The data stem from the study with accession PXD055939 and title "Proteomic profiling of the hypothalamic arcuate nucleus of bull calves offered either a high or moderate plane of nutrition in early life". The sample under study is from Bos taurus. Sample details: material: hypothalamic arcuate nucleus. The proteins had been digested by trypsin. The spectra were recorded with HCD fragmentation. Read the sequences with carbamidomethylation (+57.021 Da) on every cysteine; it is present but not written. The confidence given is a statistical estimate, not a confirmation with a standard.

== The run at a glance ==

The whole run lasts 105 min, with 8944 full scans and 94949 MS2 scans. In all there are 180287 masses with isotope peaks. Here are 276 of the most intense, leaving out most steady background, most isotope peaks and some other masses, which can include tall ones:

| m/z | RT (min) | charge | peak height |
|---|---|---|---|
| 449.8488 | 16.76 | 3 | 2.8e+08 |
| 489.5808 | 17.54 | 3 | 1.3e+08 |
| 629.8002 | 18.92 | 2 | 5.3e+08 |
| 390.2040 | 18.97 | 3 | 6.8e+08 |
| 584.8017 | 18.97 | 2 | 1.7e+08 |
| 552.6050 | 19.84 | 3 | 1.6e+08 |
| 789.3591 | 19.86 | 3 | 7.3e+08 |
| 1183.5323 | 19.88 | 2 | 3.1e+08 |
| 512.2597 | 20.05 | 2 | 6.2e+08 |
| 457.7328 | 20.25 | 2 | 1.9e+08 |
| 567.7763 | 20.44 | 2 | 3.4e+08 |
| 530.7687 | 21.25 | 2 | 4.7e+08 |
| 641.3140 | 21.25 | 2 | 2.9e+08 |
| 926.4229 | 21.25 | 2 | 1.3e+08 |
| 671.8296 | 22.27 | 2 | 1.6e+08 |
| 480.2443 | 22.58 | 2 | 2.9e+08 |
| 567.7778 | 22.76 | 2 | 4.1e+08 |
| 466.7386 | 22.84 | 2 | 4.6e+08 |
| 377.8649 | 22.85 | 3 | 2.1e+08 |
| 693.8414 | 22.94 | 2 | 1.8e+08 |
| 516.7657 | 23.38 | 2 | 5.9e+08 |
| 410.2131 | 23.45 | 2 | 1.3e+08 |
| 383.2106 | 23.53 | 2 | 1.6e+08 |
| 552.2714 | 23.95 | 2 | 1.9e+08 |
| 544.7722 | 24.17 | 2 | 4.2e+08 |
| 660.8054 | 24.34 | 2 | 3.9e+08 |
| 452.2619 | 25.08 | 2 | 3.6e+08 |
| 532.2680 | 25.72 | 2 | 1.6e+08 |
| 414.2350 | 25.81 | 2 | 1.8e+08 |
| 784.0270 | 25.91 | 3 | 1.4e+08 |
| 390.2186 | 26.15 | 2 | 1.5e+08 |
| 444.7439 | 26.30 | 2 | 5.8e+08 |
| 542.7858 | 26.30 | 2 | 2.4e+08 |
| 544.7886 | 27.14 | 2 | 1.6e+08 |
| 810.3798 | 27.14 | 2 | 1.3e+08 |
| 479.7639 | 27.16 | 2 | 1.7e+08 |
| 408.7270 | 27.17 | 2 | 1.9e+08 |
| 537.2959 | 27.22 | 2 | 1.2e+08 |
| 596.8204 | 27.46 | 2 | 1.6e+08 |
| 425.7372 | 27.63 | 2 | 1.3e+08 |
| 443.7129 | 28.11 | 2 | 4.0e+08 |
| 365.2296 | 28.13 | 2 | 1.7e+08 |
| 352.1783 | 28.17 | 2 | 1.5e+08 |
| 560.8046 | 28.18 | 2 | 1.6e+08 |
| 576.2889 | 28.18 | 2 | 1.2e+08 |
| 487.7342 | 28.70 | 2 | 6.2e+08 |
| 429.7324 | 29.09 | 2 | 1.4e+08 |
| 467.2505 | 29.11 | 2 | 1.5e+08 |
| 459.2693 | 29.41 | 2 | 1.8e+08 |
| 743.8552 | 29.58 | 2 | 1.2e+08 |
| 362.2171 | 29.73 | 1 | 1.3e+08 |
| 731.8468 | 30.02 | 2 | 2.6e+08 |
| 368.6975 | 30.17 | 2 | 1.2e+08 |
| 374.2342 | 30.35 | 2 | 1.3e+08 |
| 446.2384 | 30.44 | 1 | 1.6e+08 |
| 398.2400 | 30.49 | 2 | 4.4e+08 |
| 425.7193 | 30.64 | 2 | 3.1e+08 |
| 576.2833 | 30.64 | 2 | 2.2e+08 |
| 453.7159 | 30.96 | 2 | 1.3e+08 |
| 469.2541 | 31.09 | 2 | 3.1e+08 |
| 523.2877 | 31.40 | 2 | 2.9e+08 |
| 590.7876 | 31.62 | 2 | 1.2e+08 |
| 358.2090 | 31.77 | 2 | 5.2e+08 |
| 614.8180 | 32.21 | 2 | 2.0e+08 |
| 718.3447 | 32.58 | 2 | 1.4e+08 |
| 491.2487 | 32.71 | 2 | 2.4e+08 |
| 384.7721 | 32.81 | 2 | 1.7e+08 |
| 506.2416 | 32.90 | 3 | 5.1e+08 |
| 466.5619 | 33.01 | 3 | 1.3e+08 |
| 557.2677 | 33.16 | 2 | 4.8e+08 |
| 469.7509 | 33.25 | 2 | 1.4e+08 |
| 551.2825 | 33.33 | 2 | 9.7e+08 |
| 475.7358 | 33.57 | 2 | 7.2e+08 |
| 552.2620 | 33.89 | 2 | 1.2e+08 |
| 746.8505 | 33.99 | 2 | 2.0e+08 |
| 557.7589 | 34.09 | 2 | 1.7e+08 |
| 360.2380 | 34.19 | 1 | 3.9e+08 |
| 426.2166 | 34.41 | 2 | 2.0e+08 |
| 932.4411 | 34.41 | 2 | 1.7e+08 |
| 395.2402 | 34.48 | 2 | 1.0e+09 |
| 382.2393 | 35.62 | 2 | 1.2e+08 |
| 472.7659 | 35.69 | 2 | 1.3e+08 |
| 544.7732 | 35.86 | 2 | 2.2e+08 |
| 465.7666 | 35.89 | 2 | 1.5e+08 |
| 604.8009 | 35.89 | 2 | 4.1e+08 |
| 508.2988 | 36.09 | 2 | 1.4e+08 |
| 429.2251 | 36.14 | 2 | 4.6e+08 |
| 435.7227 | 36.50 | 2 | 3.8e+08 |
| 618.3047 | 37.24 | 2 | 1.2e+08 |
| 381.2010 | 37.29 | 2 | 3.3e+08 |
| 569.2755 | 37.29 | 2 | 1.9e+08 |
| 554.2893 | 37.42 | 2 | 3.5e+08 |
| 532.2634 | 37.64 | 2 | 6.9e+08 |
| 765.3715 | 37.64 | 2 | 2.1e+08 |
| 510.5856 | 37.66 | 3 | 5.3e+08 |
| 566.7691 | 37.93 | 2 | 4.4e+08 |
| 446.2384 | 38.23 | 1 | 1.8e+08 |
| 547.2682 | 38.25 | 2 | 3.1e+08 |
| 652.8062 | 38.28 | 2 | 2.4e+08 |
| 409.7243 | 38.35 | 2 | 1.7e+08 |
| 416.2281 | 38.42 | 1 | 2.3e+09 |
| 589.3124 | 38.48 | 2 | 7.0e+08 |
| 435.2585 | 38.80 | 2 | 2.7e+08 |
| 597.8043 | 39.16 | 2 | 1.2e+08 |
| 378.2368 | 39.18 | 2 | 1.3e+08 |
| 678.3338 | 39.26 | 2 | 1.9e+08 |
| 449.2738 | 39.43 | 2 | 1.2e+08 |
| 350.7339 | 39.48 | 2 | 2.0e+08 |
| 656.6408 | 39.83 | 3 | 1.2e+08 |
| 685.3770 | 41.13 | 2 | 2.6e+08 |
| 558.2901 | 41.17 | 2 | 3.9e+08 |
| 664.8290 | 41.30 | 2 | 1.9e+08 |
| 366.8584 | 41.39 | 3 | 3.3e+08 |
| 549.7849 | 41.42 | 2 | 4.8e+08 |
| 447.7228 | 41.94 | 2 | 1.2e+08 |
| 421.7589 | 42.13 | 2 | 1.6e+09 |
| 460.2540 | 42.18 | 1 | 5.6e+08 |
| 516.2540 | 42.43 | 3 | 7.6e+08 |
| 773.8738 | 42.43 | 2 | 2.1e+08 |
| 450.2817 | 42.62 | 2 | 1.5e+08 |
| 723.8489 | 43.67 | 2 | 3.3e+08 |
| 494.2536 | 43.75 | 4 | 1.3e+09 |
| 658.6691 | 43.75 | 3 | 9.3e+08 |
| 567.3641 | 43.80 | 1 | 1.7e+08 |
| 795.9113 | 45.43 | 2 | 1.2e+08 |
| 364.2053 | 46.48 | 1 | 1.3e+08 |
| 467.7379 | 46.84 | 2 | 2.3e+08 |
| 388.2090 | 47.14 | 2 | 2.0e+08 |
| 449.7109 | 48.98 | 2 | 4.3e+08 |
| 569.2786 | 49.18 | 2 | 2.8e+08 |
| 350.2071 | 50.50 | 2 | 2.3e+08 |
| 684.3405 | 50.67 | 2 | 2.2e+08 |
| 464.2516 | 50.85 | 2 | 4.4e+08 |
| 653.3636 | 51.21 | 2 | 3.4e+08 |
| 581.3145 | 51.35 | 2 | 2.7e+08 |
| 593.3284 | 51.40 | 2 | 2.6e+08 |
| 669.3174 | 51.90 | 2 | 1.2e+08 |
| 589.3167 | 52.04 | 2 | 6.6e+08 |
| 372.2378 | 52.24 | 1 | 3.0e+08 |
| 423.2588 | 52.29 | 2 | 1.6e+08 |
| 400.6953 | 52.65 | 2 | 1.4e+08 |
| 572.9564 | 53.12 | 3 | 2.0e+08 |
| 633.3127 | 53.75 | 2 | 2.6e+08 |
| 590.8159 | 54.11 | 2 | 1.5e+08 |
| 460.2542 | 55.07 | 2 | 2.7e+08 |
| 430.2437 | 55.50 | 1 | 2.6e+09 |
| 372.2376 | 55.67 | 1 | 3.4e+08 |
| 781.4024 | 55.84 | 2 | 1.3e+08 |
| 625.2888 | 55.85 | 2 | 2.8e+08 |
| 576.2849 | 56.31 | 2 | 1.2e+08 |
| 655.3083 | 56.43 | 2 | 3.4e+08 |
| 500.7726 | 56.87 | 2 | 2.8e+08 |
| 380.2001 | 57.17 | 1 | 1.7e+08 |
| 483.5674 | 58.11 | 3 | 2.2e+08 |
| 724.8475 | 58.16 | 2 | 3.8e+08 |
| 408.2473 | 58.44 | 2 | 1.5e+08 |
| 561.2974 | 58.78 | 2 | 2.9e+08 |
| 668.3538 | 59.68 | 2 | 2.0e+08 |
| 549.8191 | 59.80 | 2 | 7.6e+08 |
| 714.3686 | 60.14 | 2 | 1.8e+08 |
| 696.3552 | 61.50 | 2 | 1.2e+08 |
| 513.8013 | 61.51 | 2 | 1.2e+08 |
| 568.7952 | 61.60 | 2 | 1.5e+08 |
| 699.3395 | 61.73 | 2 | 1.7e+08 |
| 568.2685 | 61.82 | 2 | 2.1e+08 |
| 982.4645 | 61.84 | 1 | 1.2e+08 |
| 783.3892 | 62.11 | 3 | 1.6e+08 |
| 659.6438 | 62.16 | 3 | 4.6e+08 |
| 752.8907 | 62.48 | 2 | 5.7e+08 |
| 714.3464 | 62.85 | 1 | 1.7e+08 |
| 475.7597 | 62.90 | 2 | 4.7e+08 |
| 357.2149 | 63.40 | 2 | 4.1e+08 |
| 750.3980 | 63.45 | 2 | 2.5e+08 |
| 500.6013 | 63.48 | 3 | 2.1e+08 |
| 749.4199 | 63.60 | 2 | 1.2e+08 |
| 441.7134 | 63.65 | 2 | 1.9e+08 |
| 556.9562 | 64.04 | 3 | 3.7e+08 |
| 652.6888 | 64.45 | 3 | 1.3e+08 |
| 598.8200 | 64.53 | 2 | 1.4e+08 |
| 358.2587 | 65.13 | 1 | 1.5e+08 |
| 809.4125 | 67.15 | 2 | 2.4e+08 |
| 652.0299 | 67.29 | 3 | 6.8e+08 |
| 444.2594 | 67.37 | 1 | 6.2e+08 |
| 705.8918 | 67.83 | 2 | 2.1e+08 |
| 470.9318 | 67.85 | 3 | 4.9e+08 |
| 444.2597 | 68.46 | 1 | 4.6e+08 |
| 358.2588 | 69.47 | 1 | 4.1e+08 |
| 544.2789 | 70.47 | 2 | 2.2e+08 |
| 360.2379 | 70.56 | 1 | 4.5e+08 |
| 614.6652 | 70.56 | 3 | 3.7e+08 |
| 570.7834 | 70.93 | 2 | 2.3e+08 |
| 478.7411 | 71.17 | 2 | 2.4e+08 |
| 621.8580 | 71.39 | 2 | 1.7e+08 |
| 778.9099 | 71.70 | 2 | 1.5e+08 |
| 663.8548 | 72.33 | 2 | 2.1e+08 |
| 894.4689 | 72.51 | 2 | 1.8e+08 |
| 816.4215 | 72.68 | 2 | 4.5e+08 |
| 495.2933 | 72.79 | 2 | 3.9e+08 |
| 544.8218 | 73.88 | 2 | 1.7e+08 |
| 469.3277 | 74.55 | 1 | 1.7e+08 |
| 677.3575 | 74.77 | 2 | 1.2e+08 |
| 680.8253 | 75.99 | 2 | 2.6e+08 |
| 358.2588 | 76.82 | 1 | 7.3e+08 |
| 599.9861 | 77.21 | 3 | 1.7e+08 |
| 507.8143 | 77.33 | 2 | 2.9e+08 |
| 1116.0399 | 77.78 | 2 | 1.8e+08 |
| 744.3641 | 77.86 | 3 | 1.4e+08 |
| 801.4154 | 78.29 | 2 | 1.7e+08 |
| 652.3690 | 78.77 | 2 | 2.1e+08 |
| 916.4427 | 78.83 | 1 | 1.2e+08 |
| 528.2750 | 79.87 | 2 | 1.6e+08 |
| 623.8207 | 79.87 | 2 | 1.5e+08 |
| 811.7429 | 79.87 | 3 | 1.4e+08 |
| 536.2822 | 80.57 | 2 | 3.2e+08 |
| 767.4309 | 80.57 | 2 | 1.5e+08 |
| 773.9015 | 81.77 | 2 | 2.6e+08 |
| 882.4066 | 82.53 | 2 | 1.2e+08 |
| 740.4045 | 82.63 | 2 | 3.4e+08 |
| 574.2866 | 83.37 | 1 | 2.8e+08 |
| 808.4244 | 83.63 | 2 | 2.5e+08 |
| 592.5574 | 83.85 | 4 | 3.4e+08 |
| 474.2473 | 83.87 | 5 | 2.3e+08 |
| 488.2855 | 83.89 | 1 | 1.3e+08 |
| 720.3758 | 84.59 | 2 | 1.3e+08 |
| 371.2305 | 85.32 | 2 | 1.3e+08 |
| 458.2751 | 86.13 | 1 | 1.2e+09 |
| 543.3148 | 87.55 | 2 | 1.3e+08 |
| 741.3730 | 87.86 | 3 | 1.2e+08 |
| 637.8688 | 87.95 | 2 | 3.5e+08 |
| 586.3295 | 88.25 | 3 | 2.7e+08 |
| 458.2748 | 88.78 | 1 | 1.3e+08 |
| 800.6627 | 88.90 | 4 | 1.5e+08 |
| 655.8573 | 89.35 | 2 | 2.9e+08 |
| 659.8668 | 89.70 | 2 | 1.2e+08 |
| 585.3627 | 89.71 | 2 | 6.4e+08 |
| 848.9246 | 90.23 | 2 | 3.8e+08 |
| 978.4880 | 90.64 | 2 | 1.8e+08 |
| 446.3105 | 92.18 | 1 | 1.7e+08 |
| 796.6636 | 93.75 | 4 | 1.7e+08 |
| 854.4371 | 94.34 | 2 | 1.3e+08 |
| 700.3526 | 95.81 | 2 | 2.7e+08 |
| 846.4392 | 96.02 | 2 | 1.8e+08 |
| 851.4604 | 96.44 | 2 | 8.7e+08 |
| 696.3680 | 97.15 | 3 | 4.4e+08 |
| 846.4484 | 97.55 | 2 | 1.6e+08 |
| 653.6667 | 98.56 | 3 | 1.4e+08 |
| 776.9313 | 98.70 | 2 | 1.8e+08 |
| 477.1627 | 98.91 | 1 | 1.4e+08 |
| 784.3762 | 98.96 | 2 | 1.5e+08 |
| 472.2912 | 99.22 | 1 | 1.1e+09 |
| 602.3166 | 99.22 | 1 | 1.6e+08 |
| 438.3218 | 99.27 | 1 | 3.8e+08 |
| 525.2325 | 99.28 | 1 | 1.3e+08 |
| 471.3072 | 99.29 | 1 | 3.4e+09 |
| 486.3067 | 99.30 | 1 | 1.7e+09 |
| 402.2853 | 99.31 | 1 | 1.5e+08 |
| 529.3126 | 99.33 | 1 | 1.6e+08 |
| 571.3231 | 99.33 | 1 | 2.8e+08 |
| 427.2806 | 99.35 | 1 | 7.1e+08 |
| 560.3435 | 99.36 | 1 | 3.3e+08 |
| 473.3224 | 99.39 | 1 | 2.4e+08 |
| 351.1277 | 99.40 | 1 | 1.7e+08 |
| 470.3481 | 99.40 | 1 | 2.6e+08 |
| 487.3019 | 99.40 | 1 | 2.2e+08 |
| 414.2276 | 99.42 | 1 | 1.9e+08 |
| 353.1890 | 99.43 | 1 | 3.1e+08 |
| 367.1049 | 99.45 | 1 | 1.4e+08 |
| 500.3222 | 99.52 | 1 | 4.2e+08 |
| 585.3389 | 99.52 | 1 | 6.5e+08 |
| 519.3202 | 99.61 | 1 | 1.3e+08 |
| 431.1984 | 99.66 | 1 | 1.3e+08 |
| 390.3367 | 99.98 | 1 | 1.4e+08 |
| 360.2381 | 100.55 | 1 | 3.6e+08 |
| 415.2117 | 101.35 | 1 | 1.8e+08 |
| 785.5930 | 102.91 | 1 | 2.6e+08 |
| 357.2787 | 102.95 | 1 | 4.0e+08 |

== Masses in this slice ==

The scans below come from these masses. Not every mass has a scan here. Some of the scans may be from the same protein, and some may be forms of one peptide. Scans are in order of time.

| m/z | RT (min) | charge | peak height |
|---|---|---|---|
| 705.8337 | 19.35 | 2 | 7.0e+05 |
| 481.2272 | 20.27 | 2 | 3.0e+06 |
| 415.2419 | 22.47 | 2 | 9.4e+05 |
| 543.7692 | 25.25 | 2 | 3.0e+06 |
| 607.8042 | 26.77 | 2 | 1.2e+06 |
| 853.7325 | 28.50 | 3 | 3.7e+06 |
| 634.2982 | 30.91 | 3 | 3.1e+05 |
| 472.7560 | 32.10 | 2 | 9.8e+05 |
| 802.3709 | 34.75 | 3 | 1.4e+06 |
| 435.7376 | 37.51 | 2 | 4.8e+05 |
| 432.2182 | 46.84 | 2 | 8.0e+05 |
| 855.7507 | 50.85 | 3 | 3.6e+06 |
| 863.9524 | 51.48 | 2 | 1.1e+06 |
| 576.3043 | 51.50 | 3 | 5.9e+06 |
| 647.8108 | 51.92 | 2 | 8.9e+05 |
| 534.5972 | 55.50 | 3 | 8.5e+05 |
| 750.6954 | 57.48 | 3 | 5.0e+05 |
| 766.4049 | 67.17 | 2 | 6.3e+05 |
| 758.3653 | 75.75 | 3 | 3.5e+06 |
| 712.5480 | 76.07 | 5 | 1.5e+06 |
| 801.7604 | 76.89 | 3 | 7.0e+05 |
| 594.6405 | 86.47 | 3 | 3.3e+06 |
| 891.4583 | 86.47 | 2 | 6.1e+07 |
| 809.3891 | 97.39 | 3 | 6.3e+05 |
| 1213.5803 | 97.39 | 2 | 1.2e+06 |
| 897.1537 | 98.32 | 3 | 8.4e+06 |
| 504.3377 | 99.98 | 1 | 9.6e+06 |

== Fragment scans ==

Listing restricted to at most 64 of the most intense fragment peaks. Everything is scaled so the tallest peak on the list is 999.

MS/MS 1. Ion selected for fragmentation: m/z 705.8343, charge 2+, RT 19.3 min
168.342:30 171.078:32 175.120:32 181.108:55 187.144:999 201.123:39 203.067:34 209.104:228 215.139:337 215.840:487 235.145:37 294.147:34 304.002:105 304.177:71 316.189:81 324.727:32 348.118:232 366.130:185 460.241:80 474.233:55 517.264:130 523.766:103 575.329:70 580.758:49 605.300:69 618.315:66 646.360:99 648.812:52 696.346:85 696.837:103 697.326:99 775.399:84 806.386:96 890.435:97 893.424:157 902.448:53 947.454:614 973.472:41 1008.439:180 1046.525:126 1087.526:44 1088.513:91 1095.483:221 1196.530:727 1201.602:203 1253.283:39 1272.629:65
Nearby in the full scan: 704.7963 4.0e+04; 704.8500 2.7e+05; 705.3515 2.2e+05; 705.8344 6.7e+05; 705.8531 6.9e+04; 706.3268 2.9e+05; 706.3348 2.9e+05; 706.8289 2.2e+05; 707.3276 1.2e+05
Annotated peaks: {"187.144": "a(2)", "203.067": "int. SD", "215.139": "b(2)", "316.189": "b(3)", "460.241": "y(4)", "517.264": "y(5)", "618.315": "y(6)", "696.837": "precursor-H2O^2+", "697.326": "precursor-NH3^2+", "806.386": "y(8)", "893.424": "y(9)", "1008.439": "y(10)", "1095.483": "y(11)", "1196.530": "y(12)"}
Top candidate: TITSDSTSTGPSEK
Estimated confidence: 0.99

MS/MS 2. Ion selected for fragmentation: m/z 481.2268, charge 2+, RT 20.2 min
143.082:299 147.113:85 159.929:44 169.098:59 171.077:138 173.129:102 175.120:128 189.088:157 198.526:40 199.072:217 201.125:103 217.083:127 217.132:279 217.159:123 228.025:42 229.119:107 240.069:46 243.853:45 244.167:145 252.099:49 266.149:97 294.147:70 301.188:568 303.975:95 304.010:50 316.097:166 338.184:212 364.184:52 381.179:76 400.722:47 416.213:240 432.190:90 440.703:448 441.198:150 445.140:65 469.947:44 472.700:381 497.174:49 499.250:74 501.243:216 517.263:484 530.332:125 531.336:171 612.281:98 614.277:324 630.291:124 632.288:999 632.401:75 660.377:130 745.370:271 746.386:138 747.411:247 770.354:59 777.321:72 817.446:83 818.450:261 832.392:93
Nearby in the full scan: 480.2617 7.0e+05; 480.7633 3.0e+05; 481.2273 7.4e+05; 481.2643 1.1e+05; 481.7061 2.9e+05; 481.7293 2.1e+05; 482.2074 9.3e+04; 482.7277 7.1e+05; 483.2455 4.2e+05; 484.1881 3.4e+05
Annotated peaks: {"147.113": "y(1)", "173.129": "int. SL-CO", "189.088": "a(2)", "199.072": "b(2)-H2O", "201.125": "int. SL", "217.083": "b(2)", "229.119": "int. LD", "244.167": "y(2)", "301.188": "y(3)", "364.184": "y(7)-H2O^2+", "416.213": "y(4)", "499.250": "y(5)-H2O", "517.263": "y(5)", "614.277": "y(6)-H2O", "632.288": "y(6)", "745.370": "y(7)", "832.392": "y(8)"}
Top candidate: ESLDTN[Deamidated]GPK
Estimated confidence: 0.99

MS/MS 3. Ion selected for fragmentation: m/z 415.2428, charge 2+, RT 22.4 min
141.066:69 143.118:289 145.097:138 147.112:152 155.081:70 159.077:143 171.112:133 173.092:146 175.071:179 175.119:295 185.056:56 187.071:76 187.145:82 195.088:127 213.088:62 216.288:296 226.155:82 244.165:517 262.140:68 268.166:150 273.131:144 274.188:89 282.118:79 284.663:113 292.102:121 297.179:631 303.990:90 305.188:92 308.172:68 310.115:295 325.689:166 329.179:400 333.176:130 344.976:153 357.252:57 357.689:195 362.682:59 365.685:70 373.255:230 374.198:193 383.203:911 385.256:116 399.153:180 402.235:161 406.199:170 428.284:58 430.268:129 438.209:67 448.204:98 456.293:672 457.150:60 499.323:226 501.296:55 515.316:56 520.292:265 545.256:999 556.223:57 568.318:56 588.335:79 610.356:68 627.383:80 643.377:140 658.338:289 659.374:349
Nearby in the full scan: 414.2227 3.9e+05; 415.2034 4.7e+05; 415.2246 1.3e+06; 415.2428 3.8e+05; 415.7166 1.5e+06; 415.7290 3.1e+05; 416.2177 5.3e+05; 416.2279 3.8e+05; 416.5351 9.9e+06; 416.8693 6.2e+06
Annotated peaks: {"143.118": "a(2)", "147.112": "y(1)", "171.112": "b(2)", "329.179": "b(4)", "430.268": "y(4)", "501.296": "y(5)", "588.335": "y(6)", "659.374": "y(7)"}
Top candidate: AVASAPSVK
Estimated confidence: 0.90

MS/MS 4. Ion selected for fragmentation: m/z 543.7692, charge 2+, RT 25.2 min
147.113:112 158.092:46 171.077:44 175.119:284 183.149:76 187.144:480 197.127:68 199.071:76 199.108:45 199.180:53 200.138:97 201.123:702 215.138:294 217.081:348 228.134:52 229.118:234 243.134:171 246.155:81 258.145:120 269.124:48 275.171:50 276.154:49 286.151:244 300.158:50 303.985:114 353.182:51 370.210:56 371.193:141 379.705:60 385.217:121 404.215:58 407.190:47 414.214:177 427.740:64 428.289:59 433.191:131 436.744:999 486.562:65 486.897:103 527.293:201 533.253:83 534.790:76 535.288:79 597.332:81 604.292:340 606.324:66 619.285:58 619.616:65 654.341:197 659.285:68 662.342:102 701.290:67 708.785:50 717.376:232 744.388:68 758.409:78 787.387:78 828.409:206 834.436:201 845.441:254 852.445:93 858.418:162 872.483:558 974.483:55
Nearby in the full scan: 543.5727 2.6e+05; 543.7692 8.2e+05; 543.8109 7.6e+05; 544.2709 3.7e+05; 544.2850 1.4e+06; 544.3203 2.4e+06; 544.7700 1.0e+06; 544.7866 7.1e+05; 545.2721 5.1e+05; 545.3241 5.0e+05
Annotated peaks: {"201.123": "a(2)", "217.081": "y(2)-H2O", "229.118": "b(2)", "300.158": "b(3)", "433.191": "y(4)", "654.341": "b(6)", "659.285": "y(6)", "787.387": "y(7)", "834.436": "b(8)-H2O", "852.445": "b(8)", "858.418": "y(8)"}
Top candidate: DLAKPEPTES
Estimated confidence: 0.99

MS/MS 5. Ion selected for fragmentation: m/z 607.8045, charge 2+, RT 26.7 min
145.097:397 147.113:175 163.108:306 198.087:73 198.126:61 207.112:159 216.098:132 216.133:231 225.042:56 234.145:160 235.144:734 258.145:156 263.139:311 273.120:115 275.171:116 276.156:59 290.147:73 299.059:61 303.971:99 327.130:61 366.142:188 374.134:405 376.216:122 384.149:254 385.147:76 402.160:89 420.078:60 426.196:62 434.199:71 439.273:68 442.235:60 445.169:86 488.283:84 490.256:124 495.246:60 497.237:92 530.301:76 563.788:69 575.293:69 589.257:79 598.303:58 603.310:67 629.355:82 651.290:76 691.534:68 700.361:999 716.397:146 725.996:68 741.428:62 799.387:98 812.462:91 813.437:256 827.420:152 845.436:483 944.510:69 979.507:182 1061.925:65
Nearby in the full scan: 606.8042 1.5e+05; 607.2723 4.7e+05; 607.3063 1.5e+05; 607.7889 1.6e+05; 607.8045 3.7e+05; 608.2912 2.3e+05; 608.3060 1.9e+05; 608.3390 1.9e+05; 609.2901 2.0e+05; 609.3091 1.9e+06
Annotated peaks: {"147.113": "y(1)", "258.145": "y(2)-NH3", "273.120": "int. GSQ", "275.171": "y(2)", "327.130": "int. PDN", "384.149": "b(4)-H2O", "402.160": "b(4)", "426.196": "int. PDNV", "488.283": "y(4)", "497.237": "b(5)-H2O", "603.310": "y(5)", "700.361": "y(6)", "813.437": "y(7)"}
Top candidate: EGSQLPDNVQK
Estimated confidence: 0.99

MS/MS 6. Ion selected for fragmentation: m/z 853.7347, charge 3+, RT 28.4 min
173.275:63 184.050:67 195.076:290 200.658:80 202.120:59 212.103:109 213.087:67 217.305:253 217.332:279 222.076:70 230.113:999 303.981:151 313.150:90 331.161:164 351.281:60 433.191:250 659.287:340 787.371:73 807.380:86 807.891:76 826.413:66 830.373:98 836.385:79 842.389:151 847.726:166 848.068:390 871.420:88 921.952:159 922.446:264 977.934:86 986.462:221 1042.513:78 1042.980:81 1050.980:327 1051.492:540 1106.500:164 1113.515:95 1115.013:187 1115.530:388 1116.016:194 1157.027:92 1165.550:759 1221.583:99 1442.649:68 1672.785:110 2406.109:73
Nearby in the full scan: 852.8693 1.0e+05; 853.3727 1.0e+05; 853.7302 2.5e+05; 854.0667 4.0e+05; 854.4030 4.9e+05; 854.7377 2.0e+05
Relative to scan 4, this peptide measures about 1472.66 Da heavier. The peaks in common include scan 4's y(4), y(6) and y(7).
Annotated peaks: {"202.120": "a(2)", "212.103": "b(2)-H2O", "213.087": "b(2)-NH3", "230.113": "b(2)", "313.150": "b(3)-H2O", "331.161": "b(3)", "433.191": "y(4)", "659.287": "y(6)", "787.371": "y(7)", "807.380": "y(14)^2+", "842.389": "b(14)-H2O^2+", "847.726": "precursor-H2O^3+", "848.068": "precursor-H2O^3+ 13C", "871.420": "y(15)^2+", "921.952": "y(16)^2+", "922.446": "y(16)^2+ 13C", "986.462": "y(17)^2+", "1050.980": "y(18)^2+", "1106.500": "y(19)-NH3^2+", "1115.013": "y(19)^2+", "1157.027": "y(20)-NH3^2+", "1165.550": "y(20)^2+"}
Top candidate: TQTQEETQNQERDLAKPEPTES
Estimated confidence: 0.90

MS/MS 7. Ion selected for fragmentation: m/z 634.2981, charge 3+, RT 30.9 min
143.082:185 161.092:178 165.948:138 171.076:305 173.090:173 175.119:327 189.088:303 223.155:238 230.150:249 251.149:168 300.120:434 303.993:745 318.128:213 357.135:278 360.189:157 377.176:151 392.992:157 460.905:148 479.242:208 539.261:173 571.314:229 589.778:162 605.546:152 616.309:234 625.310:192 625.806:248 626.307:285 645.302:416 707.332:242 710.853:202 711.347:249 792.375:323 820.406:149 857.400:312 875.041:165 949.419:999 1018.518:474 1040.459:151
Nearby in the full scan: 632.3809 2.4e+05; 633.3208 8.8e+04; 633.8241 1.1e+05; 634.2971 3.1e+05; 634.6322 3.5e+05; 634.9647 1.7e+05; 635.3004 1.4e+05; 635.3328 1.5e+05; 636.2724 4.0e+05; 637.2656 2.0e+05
Annotated peaks: {"161.092": "a(2)", "171.076": "b(2)-H2O", "175.119": "y(1)", "189.088": "b(2)", "230.150": "int. TK", "300.120": "b(3)-H2O", "318.128": "b(3)", "377.176": "y(3)", "539.261": "y(10)^2+", "589.778": "y(11)^2+", "645.302": "y(12)-H2O^2+", "710.853": "y(13)^2+", "792.375": "y(14)^2+", "949.419": "y(9)"}
Top candidate: STEYIETKPSDSSVSDR
Estimated confidence: 0.99

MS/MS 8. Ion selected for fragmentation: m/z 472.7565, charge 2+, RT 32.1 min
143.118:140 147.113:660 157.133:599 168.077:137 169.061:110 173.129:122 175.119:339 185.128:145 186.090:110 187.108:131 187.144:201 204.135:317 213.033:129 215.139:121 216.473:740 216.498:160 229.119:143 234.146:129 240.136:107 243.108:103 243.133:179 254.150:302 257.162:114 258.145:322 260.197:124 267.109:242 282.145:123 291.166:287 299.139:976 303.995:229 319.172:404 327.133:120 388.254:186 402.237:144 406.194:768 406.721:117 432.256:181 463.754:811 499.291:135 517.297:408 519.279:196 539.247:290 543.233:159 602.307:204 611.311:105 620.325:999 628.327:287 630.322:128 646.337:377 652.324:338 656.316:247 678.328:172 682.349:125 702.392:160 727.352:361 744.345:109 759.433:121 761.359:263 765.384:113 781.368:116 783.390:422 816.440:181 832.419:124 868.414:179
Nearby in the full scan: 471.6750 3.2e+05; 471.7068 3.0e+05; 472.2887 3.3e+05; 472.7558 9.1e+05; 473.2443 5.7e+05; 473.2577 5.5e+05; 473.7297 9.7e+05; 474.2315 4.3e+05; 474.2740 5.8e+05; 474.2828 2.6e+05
Annotated peaks: {"147.113": "y(1)", "168.077": "b(2)-H2O", "169.061": "b(2)-NH3", "186.090": "b(2)", "257.162": "y(2)-H2O", "258.145": "y(2)-NH3", "282.145": "b(3)-NH3", "388.254": "y(3)", "463.754": "precursor-H2O^2+", "499.291": "y(4)-H2O", "517.297": "y(4)", "539.247": "b(5)-H2O", "628.327": "y(5)-H2O", "646.337": "y(5)", "652.324": "b(6)-H2O", "759.433": "y(6)", "781.368": "b(7)-NH3", "816.440": "y(7)"}
Top candidate: QGLEELQK
Estimated confidence: 0.99

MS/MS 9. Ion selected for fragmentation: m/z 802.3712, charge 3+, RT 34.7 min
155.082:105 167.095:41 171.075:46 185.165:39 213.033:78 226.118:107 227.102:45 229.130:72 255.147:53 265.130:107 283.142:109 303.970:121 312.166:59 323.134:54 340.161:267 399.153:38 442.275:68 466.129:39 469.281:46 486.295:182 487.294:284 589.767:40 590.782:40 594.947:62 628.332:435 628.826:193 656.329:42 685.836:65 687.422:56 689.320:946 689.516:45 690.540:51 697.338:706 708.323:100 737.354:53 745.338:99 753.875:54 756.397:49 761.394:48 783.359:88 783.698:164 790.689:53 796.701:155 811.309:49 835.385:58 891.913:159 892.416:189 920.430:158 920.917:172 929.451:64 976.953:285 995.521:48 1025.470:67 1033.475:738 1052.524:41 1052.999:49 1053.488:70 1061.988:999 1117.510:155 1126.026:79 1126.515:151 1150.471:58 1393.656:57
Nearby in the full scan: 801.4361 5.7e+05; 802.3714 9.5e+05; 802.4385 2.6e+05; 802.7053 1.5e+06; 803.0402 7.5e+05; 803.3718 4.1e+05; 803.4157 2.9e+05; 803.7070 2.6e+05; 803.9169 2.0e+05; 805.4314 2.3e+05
Annotated peaks: {"155.082": "b(2)", "171.075": "int. GP[Oxidation]", "226.118": "int. PQ", "227.102": "int. P[Oxidation]P[Oxidation]", "255.147": "a(3)", "265.130": "b(3)-H2O", "283.142": "b(3)", "312.166": "y(3)-NH3", "323.134": "b(4)-NH3", "340.161": "b(4)", "442.275": "y(4)", "628.332": "y(6)", "685.836": "y(13)^2+", "708.323": "y(21)^3+", "783.359": "y(23)^3+", "783.698": "y(23)^3+ 13C", "796.701": "precursor-NH3^3+", "835.385": "y(16)^2+", "891.913": "y(17)^2+", "892.416": "y(17)^2+ 13C", "920.430": "y(18)^2+", "929.451": "y(9)", "976.953": "y(19)^2+", "1033.475": "y(20)^2+", "1052.999": "y(21)-H2O^2+", "1053.488": "y(21)-NH3^2+", "1061.988": "y(21)^2+", "1117.510": "y(22)-NH3^2+", "1126.026": "y(22)^2+", "1150.471": "b(12)"}
Top candidate: GPQGP[Oxidation]P[Oxidation]GP[Oxidation]P[Oxidation]GEDGIRGEDGEIGPR
Estimated confidence: 0.75

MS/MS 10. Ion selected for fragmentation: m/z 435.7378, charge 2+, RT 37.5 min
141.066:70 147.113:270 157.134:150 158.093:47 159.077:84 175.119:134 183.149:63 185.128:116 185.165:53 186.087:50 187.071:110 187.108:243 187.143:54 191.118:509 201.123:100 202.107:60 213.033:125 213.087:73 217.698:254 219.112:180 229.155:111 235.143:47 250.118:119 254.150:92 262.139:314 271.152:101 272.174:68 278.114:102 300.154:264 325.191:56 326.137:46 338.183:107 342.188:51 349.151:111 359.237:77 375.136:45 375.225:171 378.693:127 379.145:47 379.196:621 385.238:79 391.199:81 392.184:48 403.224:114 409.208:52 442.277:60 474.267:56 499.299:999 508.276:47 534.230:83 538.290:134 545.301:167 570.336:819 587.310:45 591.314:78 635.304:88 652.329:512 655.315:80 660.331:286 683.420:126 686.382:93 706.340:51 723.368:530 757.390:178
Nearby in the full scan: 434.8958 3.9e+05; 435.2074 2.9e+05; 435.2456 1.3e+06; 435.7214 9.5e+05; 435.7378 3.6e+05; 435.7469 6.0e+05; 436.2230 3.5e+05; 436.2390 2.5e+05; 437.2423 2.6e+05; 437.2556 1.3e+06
Annotated peaks: {"158.093": "y(1)-NH3", "175.119": "y(1)", "183.149": "a(2)", "359.237": "y(3)", "379.196": "y(7)^2+", "474.267": "y(4)", "545.301": "y(5)", "660.331": "y(6)", "757.390": "y(7)"}
Top candidate: LPDADLAR
Estimated confidence: 0.99
Probable co-eluting peptide: FANYIDK, 2+, precursor 435.72. Ions: y(1) 147.113, b(2) 219.112, y(2) 262.139, y(3) 375.225, y(4) 538.290, y(5) 652.329, y(6) 723.368

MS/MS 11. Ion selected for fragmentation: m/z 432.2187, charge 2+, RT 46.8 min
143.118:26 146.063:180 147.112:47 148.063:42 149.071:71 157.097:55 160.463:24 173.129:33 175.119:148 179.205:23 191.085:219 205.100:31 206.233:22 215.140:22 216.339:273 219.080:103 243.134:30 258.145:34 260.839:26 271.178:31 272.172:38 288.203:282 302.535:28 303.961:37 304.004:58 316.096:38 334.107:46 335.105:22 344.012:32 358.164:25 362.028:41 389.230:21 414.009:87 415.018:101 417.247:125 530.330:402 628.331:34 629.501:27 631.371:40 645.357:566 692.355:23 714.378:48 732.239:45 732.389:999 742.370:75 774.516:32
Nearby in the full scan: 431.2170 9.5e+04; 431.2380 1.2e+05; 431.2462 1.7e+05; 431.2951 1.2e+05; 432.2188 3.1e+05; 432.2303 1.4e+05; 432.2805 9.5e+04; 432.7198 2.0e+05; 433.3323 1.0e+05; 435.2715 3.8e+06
Annotated peaks: {"175.119": "y(1)", "191.085": "a(2)", "219.080": "b(2)", "271.178": "y(2)-NH3", "288.203": "y(2)", "316.096": "b(3)-H2O", "334.107": "b(3)", "358.164": "int. DEL", "530.330": "y(4)", "628.331": "y(5)-NH3", "645.357": "y(5)"}
Top candidate: AM[Oxidation]DELLR
Estimated confidence: 0.95

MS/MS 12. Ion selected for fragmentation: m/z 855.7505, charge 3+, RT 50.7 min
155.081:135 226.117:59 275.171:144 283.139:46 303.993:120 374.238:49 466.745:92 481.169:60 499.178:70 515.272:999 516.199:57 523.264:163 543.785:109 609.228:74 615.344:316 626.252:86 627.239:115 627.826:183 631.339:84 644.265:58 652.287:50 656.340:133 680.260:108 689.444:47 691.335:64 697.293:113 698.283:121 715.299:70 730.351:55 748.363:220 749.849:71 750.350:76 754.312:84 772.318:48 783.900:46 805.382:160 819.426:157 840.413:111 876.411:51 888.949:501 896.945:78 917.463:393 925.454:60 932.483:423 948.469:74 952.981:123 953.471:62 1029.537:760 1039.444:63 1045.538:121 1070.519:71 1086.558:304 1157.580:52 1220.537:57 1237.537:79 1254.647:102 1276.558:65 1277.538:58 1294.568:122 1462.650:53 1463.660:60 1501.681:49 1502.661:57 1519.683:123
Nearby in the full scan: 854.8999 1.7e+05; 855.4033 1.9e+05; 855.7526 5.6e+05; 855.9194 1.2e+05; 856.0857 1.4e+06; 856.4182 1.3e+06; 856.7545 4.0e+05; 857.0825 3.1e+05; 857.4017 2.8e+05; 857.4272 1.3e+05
Annotated peaks: {"283.139": "b(3)-H2O", "876.411": "y(9)", "888.949": "b(19)^2+", "953.471": "b(20)^2+"}
Top candidate: DGKASGGGPHSPPFLRAGSEGAANTAR
Estimated confidence: 0.35

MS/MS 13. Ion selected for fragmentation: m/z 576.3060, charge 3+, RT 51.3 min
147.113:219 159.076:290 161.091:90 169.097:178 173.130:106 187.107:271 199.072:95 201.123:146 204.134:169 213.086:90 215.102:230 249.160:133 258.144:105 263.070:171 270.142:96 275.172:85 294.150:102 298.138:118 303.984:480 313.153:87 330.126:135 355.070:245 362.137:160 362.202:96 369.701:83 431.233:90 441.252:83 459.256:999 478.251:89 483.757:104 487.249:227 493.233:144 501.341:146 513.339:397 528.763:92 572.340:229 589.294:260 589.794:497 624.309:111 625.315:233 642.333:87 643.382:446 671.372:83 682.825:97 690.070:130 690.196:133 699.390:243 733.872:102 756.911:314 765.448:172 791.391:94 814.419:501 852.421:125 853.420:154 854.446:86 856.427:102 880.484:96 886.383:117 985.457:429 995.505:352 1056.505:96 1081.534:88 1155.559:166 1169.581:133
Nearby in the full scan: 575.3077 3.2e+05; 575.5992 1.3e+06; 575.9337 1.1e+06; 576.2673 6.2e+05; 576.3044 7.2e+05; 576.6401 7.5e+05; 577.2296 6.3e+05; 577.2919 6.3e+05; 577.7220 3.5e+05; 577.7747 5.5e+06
Annotated peaks: {"147.113": "y(1)", "187.107": "a(2)", "215.102": "b(2)", "258.144": "y(2)-NH3", "275.172": "y(2)", "313.153": "int. PSQ", "330.126": "b(3)", "362.202": "y(3)", "459.256": "y(4)", "493.233": "b(8)^2+", "572.340": "y(5)", "643.382": "y(6)", "699.390": "y(12)^2+", "756.911": "y(13)^2+", "814.419": "y(14)^2+", "985.457": "b(8)", "1155.559": "b(10)"}
Top candidate: VDDQRLEEVALPSQK
Estimated confidence: 0.99
Probable co-eluting peptide: M[Oxidation]DVDAPDIDIHGPEGK, 3+, precursor 575.60. Ions: y(2) 204.134, b(2) 263.070, b(3) 362.137, y(5) 487.249, y(6) 624.309, y(8) 852.421

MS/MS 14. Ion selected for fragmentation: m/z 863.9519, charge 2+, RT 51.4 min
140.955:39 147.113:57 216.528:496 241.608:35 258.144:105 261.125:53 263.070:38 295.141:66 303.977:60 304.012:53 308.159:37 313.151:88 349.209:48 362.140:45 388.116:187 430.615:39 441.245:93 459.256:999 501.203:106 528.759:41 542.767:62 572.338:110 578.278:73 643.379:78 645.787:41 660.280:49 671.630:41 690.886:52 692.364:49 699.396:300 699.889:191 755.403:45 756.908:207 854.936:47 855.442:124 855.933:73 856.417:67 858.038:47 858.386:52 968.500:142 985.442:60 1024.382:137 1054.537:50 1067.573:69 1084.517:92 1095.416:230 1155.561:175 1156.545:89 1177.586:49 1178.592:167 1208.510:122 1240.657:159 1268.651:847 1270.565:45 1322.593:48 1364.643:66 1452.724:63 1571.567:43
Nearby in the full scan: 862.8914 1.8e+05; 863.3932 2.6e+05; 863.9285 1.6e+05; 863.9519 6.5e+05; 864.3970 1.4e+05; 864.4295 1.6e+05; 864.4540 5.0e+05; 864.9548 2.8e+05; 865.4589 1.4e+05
The same neutral mass as scan 13, at another charge and at about the same time. Shared peaks include that scan's b(8), b(10), y(1), y(4), y(5), y(6), y(12)^2+ and y(13)^2+.
Annotated peaks: {"147.113": "y(1)", "258.144": "y(2)-NH3", "295.141": "int. PSQ-H2O", "313.151": "int. PSQ", "441.245": "y(4)-H2O", "459.256": "y(4)", "542.767": "b(9)^2+", "572.338": "y(5)", "578.278": "b(10)^2+", "643.379": "y(6)", "690.886": "y(12)-NH3^2+", "699.396": "y(12)^2+", "756.908": "y(13)^2+", "854.936": "precursor-H2O^2+", "855.442": "precursor-NH3^2+", "856.417": "b(7)", "985.442": "b(8)", "1084.517": "b(9)", "1155.561": "b(10)", "1240.657": "a(11)", "1268.651": "b(11)", "1452.724": "b(13)"}
Top candidate: VDDQRLEEVALPSQK
Estimated confidence: 0.99
Probable co-eluting peptide: DSVSAAEVGTGQYITTK, 2+, precursor 863.93. Ions: y(3) 349.209, b(7) 660.280, y(9) 968.500, y(10) 1067.573

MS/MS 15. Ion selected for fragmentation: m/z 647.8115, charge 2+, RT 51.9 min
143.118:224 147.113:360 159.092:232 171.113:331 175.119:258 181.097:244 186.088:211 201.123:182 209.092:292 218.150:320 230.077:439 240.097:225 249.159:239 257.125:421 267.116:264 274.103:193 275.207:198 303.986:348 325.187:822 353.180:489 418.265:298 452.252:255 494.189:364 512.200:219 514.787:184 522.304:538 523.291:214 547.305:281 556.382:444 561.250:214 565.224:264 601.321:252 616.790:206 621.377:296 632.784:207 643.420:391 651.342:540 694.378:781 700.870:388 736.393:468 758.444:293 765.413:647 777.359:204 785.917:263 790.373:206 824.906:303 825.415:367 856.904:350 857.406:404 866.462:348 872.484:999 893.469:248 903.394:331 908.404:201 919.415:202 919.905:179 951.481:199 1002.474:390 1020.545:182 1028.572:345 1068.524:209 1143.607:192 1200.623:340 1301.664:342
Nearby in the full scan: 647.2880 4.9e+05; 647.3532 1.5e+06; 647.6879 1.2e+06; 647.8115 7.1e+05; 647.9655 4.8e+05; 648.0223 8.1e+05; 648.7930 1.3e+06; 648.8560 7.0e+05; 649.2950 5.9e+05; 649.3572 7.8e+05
Annotated peaks: {"147.113": "y(1)", "201.123": "y(2)-NH3", "209.092": "b(2)-H2O", "218.150": "y(2)", "418.265": "y(4)", "512.200": "b(5)-H2O", "547.305": "y(5)", "694.378": "y(6)", "765.413": "y(7)", "866.462": "y(8)", "1068.524": "y(10)"}
Top candidate: EPSDTAFESIAK
Estimated confidence: 0.99

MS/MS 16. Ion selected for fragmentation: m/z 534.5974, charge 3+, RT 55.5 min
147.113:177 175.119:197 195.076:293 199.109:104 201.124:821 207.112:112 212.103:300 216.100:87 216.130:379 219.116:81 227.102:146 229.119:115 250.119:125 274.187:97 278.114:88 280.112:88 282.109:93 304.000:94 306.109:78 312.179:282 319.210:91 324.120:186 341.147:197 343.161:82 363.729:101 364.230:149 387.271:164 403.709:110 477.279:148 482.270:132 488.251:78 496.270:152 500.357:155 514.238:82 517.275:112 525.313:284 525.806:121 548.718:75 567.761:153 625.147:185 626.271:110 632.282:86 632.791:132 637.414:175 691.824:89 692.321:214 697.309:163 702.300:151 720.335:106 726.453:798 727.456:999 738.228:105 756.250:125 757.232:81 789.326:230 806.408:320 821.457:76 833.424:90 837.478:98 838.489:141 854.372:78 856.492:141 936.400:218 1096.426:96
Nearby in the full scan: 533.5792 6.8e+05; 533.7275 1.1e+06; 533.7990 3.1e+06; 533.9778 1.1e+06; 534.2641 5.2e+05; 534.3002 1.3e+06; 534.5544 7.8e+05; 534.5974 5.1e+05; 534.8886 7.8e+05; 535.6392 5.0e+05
Annotated peaks: {"175.119": "y(1)", "403.709": "y(6)^2+", "626.271": "b(5)", "692.321": "y(5)-NH3", "697.309": "b(6)", "806.408": "y(6)"}
Top candidate: HCSLQAVPEEIYR
Estimated confidence: 0.90

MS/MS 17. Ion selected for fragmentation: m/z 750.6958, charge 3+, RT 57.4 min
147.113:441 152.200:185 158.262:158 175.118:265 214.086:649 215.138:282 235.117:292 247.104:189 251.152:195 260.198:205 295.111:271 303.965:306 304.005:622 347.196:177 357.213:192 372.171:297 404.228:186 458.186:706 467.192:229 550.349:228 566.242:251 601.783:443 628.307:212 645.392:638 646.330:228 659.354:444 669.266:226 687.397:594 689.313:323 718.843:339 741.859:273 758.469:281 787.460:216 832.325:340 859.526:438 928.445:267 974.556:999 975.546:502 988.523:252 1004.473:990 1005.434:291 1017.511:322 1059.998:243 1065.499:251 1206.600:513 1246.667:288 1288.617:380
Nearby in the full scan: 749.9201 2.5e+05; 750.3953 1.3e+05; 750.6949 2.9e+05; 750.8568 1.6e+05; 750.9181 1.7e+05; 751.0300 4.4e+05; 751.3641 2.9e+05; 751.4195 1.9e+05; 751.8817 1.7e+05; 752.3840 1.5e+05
Annotated peaks: {"147.113": "y(1)", "235.117": "b(2)", "260.198": "y(2)", "458.186": "b(8)-H2O^2+", "467.192": "b(8)^2+", "645.392": "y(6)", "659.354": "y(13)^2+", "669.266": "b(6)", "758.469": "y(7)", "832.325": "b(7)", "859.526": "y(8)", "974.556": "y(9)", "1246.667": "y(12)"}
Top candidate: PHGTM[Oxidation]EYTAGSQDTLNSIALK
Estimated confidence: 0.95

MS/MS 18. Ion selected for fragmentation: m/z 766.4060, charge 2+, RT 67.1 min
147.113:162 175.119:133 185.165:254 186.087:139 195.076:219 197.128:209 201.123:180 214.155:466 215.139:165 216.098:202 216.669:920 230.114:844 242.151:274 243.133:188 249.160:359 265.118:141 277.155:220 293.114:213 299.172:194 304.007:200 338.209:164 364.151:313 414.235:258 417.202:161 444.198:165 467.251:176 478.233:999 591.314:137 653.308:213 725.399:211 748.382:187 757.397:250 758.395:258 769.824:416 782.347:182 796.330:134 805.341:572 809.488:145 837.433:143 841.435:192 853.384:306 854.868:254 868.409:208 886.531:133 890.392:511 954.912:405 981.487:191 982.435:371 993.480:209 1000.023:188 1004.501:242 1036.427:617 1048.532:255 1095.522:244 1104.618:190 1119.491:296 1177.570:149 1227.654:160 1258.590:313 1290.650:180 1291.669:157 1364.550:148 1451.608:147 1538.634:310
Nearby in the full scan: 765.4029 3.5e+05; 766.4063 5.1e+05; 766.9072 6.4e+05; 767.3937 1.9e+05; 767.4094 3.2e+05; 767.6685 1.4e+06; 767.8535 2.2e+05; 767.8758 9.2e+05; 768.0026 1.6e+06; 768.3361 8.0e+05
Annotated peaks: {"147.113": "y(1)", "214.155": "a(2)", "242.151": "b(2)", "338.209": "b(3)-NH3", "364.151": "y(3)-NH3", "414.235": "y(4)-CH4SO", "467.251": "b(4)-NH3", "478.233": "y(4)", "591.314": "y(5)", "757.397": "precursor-H2O^2+", "1048.532": "y(9)", "1177.570": "y(10)", "1290.650": "y(11)"}
Top candidate: QILESELQIPM[Oxidation]SK
Estimated confidence: 0.99

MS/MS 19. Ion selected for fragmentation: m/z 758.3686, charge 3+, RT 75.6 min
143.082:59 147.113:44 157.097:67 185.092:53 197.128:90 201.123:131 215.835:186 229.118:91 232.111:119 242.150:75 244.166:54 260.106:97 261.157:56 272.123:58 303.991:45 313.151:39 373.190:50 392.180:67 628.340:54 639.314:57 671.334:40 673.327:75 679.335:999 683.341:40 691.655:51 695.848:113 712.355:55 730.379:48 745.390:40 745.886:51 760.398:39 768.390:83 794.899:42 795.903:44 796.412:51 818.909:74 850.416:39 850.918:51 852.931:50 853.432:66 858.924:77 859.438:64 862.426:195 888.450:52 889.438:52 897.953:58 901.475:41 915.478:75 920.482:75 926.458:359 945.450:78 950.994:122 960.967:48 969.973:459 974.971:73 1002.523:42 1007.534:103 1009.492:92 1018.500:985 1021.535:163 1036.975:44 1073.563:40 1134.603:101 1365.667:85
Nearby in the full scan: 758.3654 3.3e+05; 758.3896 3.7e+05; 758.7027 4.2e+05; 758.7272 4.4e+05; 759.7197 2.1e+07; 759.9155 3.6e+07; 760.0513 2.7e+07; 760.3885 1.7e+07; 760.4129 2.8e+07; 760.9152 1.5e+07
Annotated peaks: no assignments
Top candidate: no reliable match

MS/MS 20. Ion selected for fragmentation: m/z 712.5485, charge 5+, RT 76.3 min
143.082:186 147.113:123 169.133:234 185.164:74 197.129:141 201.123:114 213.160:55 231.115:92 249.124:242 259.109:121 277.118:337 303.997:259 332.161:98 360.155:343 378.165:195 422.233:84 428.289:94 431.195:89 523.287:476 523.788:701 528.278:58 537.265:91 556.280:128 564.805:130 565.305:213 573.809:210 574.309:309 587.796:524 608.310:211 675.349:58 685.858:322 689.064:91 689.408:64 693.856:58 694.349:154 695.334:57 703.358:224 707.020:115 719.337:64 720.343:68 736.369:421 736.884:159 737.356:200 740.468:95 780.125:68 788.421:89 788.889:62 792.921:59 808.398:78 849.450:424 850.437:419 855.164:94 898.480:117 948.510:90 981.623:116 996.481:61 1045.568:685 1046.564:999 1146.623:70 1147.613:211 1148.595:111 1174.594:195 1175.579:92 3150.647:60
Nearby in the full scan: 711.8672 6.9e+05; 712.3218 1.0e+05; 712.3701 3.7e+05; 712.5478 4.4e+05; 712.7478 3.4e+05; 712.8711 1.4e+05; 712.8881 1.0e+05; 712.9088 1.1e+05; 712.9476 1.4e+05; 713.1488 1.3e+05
Annotated peaks: {"143.082": "b(2)", "147.113": "y(1)", "587.796": "y(10)^2+", "685.858": "y(12)^2+", "736.369": "y(13)^2+", "792.921": "y(14)^2+", "849.450": "y(15)^2+", "1174.594": "y(10)"}
Top candidate: AAADLM[Oxidation]AYCEAHAKEDPLLTPVPASENPFREK isolated at M+1
Estimated confidence: 0.50
Not ruled out: AAADLMAYCEAHAKEDP[Oxidation]LLTPVPASENPFREK isolated at M+1, 0.10

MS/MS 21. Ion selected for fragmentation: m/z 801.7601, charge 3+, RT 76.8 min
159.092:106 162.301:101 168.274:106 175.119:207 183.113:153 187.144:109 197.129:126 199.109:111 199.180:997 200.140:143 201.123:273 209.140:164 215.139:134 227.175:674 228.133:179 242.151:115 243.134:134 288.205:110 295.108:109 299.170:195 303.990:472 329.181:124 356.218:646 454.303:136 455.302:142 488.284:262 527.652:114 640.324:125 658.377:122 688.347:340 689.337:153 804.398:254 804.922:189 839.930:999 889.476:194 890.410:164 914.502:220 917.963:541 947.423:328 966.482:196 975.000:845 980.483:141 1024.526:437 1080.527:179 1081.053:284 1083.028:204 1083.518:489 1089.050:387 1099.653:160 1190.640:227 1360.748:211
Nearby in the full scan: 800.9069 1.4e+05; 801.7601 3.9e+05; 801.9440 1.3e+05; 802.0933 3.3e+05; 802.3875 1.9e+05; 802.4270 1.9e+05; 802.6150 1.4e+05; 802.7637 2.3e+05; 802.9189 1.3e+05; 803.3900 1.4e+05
Annotated peaks: {"175.119": "y(1)", "199.180": "a(2)", "215.139": "int. LE-CO", "227.175": "b(2)", "228.133": "int. GVA", "242.151": "int. LQ", "243.134": "int. LE", "288.205": "y(2)", "299.170": "int. QAV", "356.218": "b(3)", "488.284": "y(4)", "658.377": "y(6)", "804.398": "y(14)^2+", "839.930": "y(15)^2+", "889.476": "y(16)^2+", "914.502": "y(8)", "917.963": "y(17)^2+", "966.482": "y(18)-NH3^2+", "975.000": "y(18)^2+", "1024.526": "y(19)^2+", "1080.527": "y(20)-NH3^2+", "1089.050": "y(20)^2+"}
Top candidate: LLEVNGVALQDAEHQQAVEALR
Estimated confidence: 0.99

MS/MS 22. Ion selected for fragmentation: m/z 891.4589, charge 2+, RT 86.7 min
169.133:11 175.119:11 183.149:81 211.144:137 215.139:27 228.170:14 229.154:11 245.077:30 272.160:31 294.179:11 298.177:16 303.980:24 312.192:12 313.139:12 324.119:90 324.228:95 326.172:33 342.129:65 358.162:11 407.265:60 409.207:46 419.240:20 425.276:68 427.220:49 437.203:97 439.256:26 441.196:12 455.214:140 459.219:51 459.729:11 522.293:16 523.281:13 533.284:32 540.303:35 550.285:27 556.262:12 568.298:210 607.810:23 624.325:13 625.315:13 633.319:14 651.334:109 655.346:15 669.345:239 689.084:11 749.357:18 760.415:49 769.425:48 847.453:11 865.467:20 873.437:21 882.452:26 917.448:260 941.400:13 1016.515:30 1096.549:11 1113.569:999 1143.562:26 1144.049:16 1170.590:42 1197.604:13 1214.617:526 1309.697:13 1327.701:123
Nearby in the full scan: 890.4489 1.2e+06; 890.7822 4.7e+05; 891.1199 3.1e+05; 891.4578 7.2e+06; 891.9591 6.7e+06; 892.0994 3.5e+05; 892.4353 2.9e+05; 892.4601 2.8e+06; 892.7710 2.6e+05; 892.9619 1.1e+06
Annotated peaks: {"175.119": "y(1)", "183.149": "int. PL-CO", "211.144": "int. PL", "215.139": "int. LT", "245.077": "b(2)", "294.179": "int. PVP", "298.177": "int. TPV", "312.192": "int. LTP", "324.119": "b(3)-H2O", "324.228": "int. PLL", "326.172": "int. DPL", "342.129": "b(3)", "419.240": "y(3)", "425.276": "int. PLLT", "427.220": "a(4)", "437.203": "b(4)-H2O", "439.256": "int. DPLL", "455.214": "b(4)", "533.284": "y(4)", "540.303": "a(5)", "550.285": "b(5)-H2O", "568.298": "b(5)", "607.810": "y(11)^2+", "651.334": "b(6)-H2O", "655.346": "y(12)-H2O^2+", "669.345": "b(6)", "749.357": "y(6)", "760.415": "y(14)-H2O^2+", "769.425": "y(14)^2+", "847.453": "b(8)-H2O", "865.467": "b(8)", "882.452": "precursor-H2O^2+", "917.448": "y(8)", "1016.515": "y(9)", "1096.549": "y(10)-NH3", "1113.569": "y(10)", "1214.617": "y(11)", "1309.697": "y(12)-H2O", "1327.701": "y(12)"}
Top candidate: EDPLLTPVPASENPFR
Estimated confidence: 0.99

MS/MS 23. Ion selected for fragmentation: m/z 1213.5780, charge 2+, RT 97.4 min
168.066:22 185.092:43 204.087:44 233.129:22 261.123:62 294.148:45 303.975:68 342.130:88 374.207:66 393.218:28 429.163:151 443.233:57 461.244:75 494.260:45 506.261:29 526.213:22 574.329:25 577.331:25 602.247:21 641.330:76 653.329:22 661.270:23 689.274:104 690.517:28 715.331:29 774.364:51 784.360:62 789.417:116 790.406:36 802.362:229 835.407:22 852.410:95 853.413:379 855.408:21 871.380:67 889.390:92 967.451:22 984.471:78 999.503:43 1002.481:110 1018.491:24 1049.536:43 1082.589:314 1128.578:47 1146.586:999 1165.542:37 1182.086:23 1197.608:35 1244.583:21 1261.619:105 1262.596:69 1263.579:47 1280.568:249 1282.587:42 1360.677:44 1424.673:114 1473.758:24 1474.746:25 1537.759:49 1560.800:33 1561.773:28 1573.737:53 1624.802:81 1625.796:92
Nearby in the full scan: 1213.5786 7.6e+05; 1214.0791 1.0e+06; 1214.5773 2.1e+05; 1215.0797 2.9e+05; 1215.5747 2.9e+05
Annotated peaks: {"185.092": "b(2)", "233.129": "int. PY-CO", "261.123": "int. PY", "294.148": "y(2)", "342.130": "int. PED", "374.207": "int. PYL", "393.218": "y(3)", "429.163": "b(4)", "494.260": "y(4)", "506.261": "int. PPVPD", "526.213": "b(5)", "577.331": "y(5)-CH4SO", "602.247": "int. PEDPY", "641.330": "y(5)", "653.329": "int. PPVPDF", "689.274": "b(6)", "715.331": "int. PEDPYL", "774.364": "a(7)", "784.360": "b(7)-H2O", "789.417": "y(7)-CH4SO", "802.362": "b(7)", "835.407": "y(7)-H2O", "853.413": "y(7)", "871.380": "b(8)-H2O", "889.390": "b(8)", "984.471": "b(9)-H2O", "999.503": "y(17)^2+", "1002.481": "b(9)", "1049.536": "y(9)", "1082.589": "y(10)-CH4SO", "1128.578": "y(10)-H2O", "1146.586": "y(10)", "1165.542": "b(10)", "1197.608": "y(11)-CH4SO", "1244.583": "y(11)-NH3", "1261.619": "y(11)", "1280.568": "b(11)", "1360.677": "y(12)-CH4SO", "1424.673": "y(12)", "1473.758": "y(13)-CH4SO", "1537.759": "y(13)", "1560.800": "y(14)-CH4SO", "1573.737": "b(14)", "1624.802": "y(14)", "1625.796": "y(14) 13C"}
Top candidate: SPEDPYLSIYDPPVPDFTVM[Oxidation]K
Estimated confidence: 0.99

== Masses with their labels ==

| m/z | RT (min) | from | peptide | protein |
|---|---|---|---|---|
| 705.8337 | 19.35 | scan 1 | TITSDSTSTGPSEK | NCOA7 |
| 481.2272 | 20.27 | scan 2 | ESLDTN[Deamidated]GPK | AKAP12 |
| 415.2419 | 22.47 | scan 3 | AVASAPSVK | SCRIB |
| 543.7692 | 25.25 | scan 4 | DLAKPEPTES | AKAP12 |
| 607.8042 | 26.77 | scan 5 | EGSQLPDNVQK | NCOA7 |
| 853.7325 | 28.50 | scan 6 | TQTQEETQNQERDLAKPEPTES | AKAP12 |
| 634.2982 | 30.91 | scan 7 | STEYIETKPSDSSVSDR | NCOA7 |
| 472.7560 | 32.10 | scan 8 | QGLEELQK | ANTXR1 |
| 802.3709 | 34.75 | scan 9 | GPQGP[Oxidation]P[Oxidation]GP[Oxidation]P[Oxidation]GEDGIRGEDGEIGPR (uncertain) | COL11A1, if the peptide is right |
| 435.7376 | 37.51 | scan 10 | LPDADLAR | NCOA7 |
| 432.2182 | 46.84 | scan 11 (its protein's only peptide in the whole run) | AM[Oxidation]DELLR | CFAP58 (rests on one peptide) |
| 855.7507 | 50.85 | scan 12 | DGKASGGGPHSPPFLRAGSEGAANTAR (only a guess) | - |
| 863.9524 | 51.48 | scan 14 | VDDQRLEEVALPSQK | AKAP12 |
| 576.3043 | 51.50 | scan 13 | VDDQRLEEVALPSQK | AKAP12 |
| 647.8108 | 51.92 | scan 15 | EPSDTAFESIAK | NCOA7 |
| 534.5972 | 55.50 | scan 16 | HCSLQAVPEEIYR | SCRIB |
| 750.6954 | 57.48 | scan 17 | PHGTM[Oxidation]EYTAGSQDTLNSIALK | NCOA7 |
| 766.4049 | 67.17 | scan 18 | QILESELQIPM[Oxidation]SK | FAF1 |
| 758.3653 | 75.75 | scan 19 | unlabelled | - |
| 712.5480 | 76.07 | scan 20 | AAADLM[Oxidation]AYCEAHAKEDPLLTPVPASENPFREK isolated at M+1 (uncertain) | GNG2, if the peptide is right |
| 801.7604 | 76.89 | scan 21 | LLEVNGVALQDAEHQQAVEALR | SCRIB |
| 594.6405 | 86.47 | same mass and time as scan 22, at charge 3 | EDPLLTPVPASENPFR | GNG2 |
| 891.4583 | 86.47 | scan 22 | EDPLLTPVPASENPFR | GNG2 |
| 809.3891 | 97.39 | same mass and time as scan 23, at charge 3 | SPEDPYLSIYDPPVPDFTVM[Oxidation]K | MPI |
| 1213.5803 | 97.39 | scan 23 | SPEDPYLSIYDPPVPDFTVM[Oxidation]K | MPI |
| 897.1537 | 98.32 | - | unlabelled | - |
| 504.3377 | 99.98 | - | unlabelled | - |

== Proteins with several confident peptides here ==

- Scans 1, 5, 7, 10, 15 and 17: 6 peptides of Oxidation resistance protein 1 (NCOA7, F1MP72). These scans cover residues 110-130, 190-197, 340-370, 393-404 and 529-539 of its 939 residues.
- Scans 2, 4, 6, 13 and 14: 4 peptides of A-kinase anchoring protein 12 (AKAP12, A0A3Q1MSB2). These scans cover residues 1615-1629, 1689-1697 and 1719-1740 of its 1740 residues.
- Scans 3, 16 and 21: 3 peptides of Protein scribble homolog (SCRIB, A0A3Q1LUY1). These scans cover residues 21-33, 685-693 and 768-789 of its 1603 residues.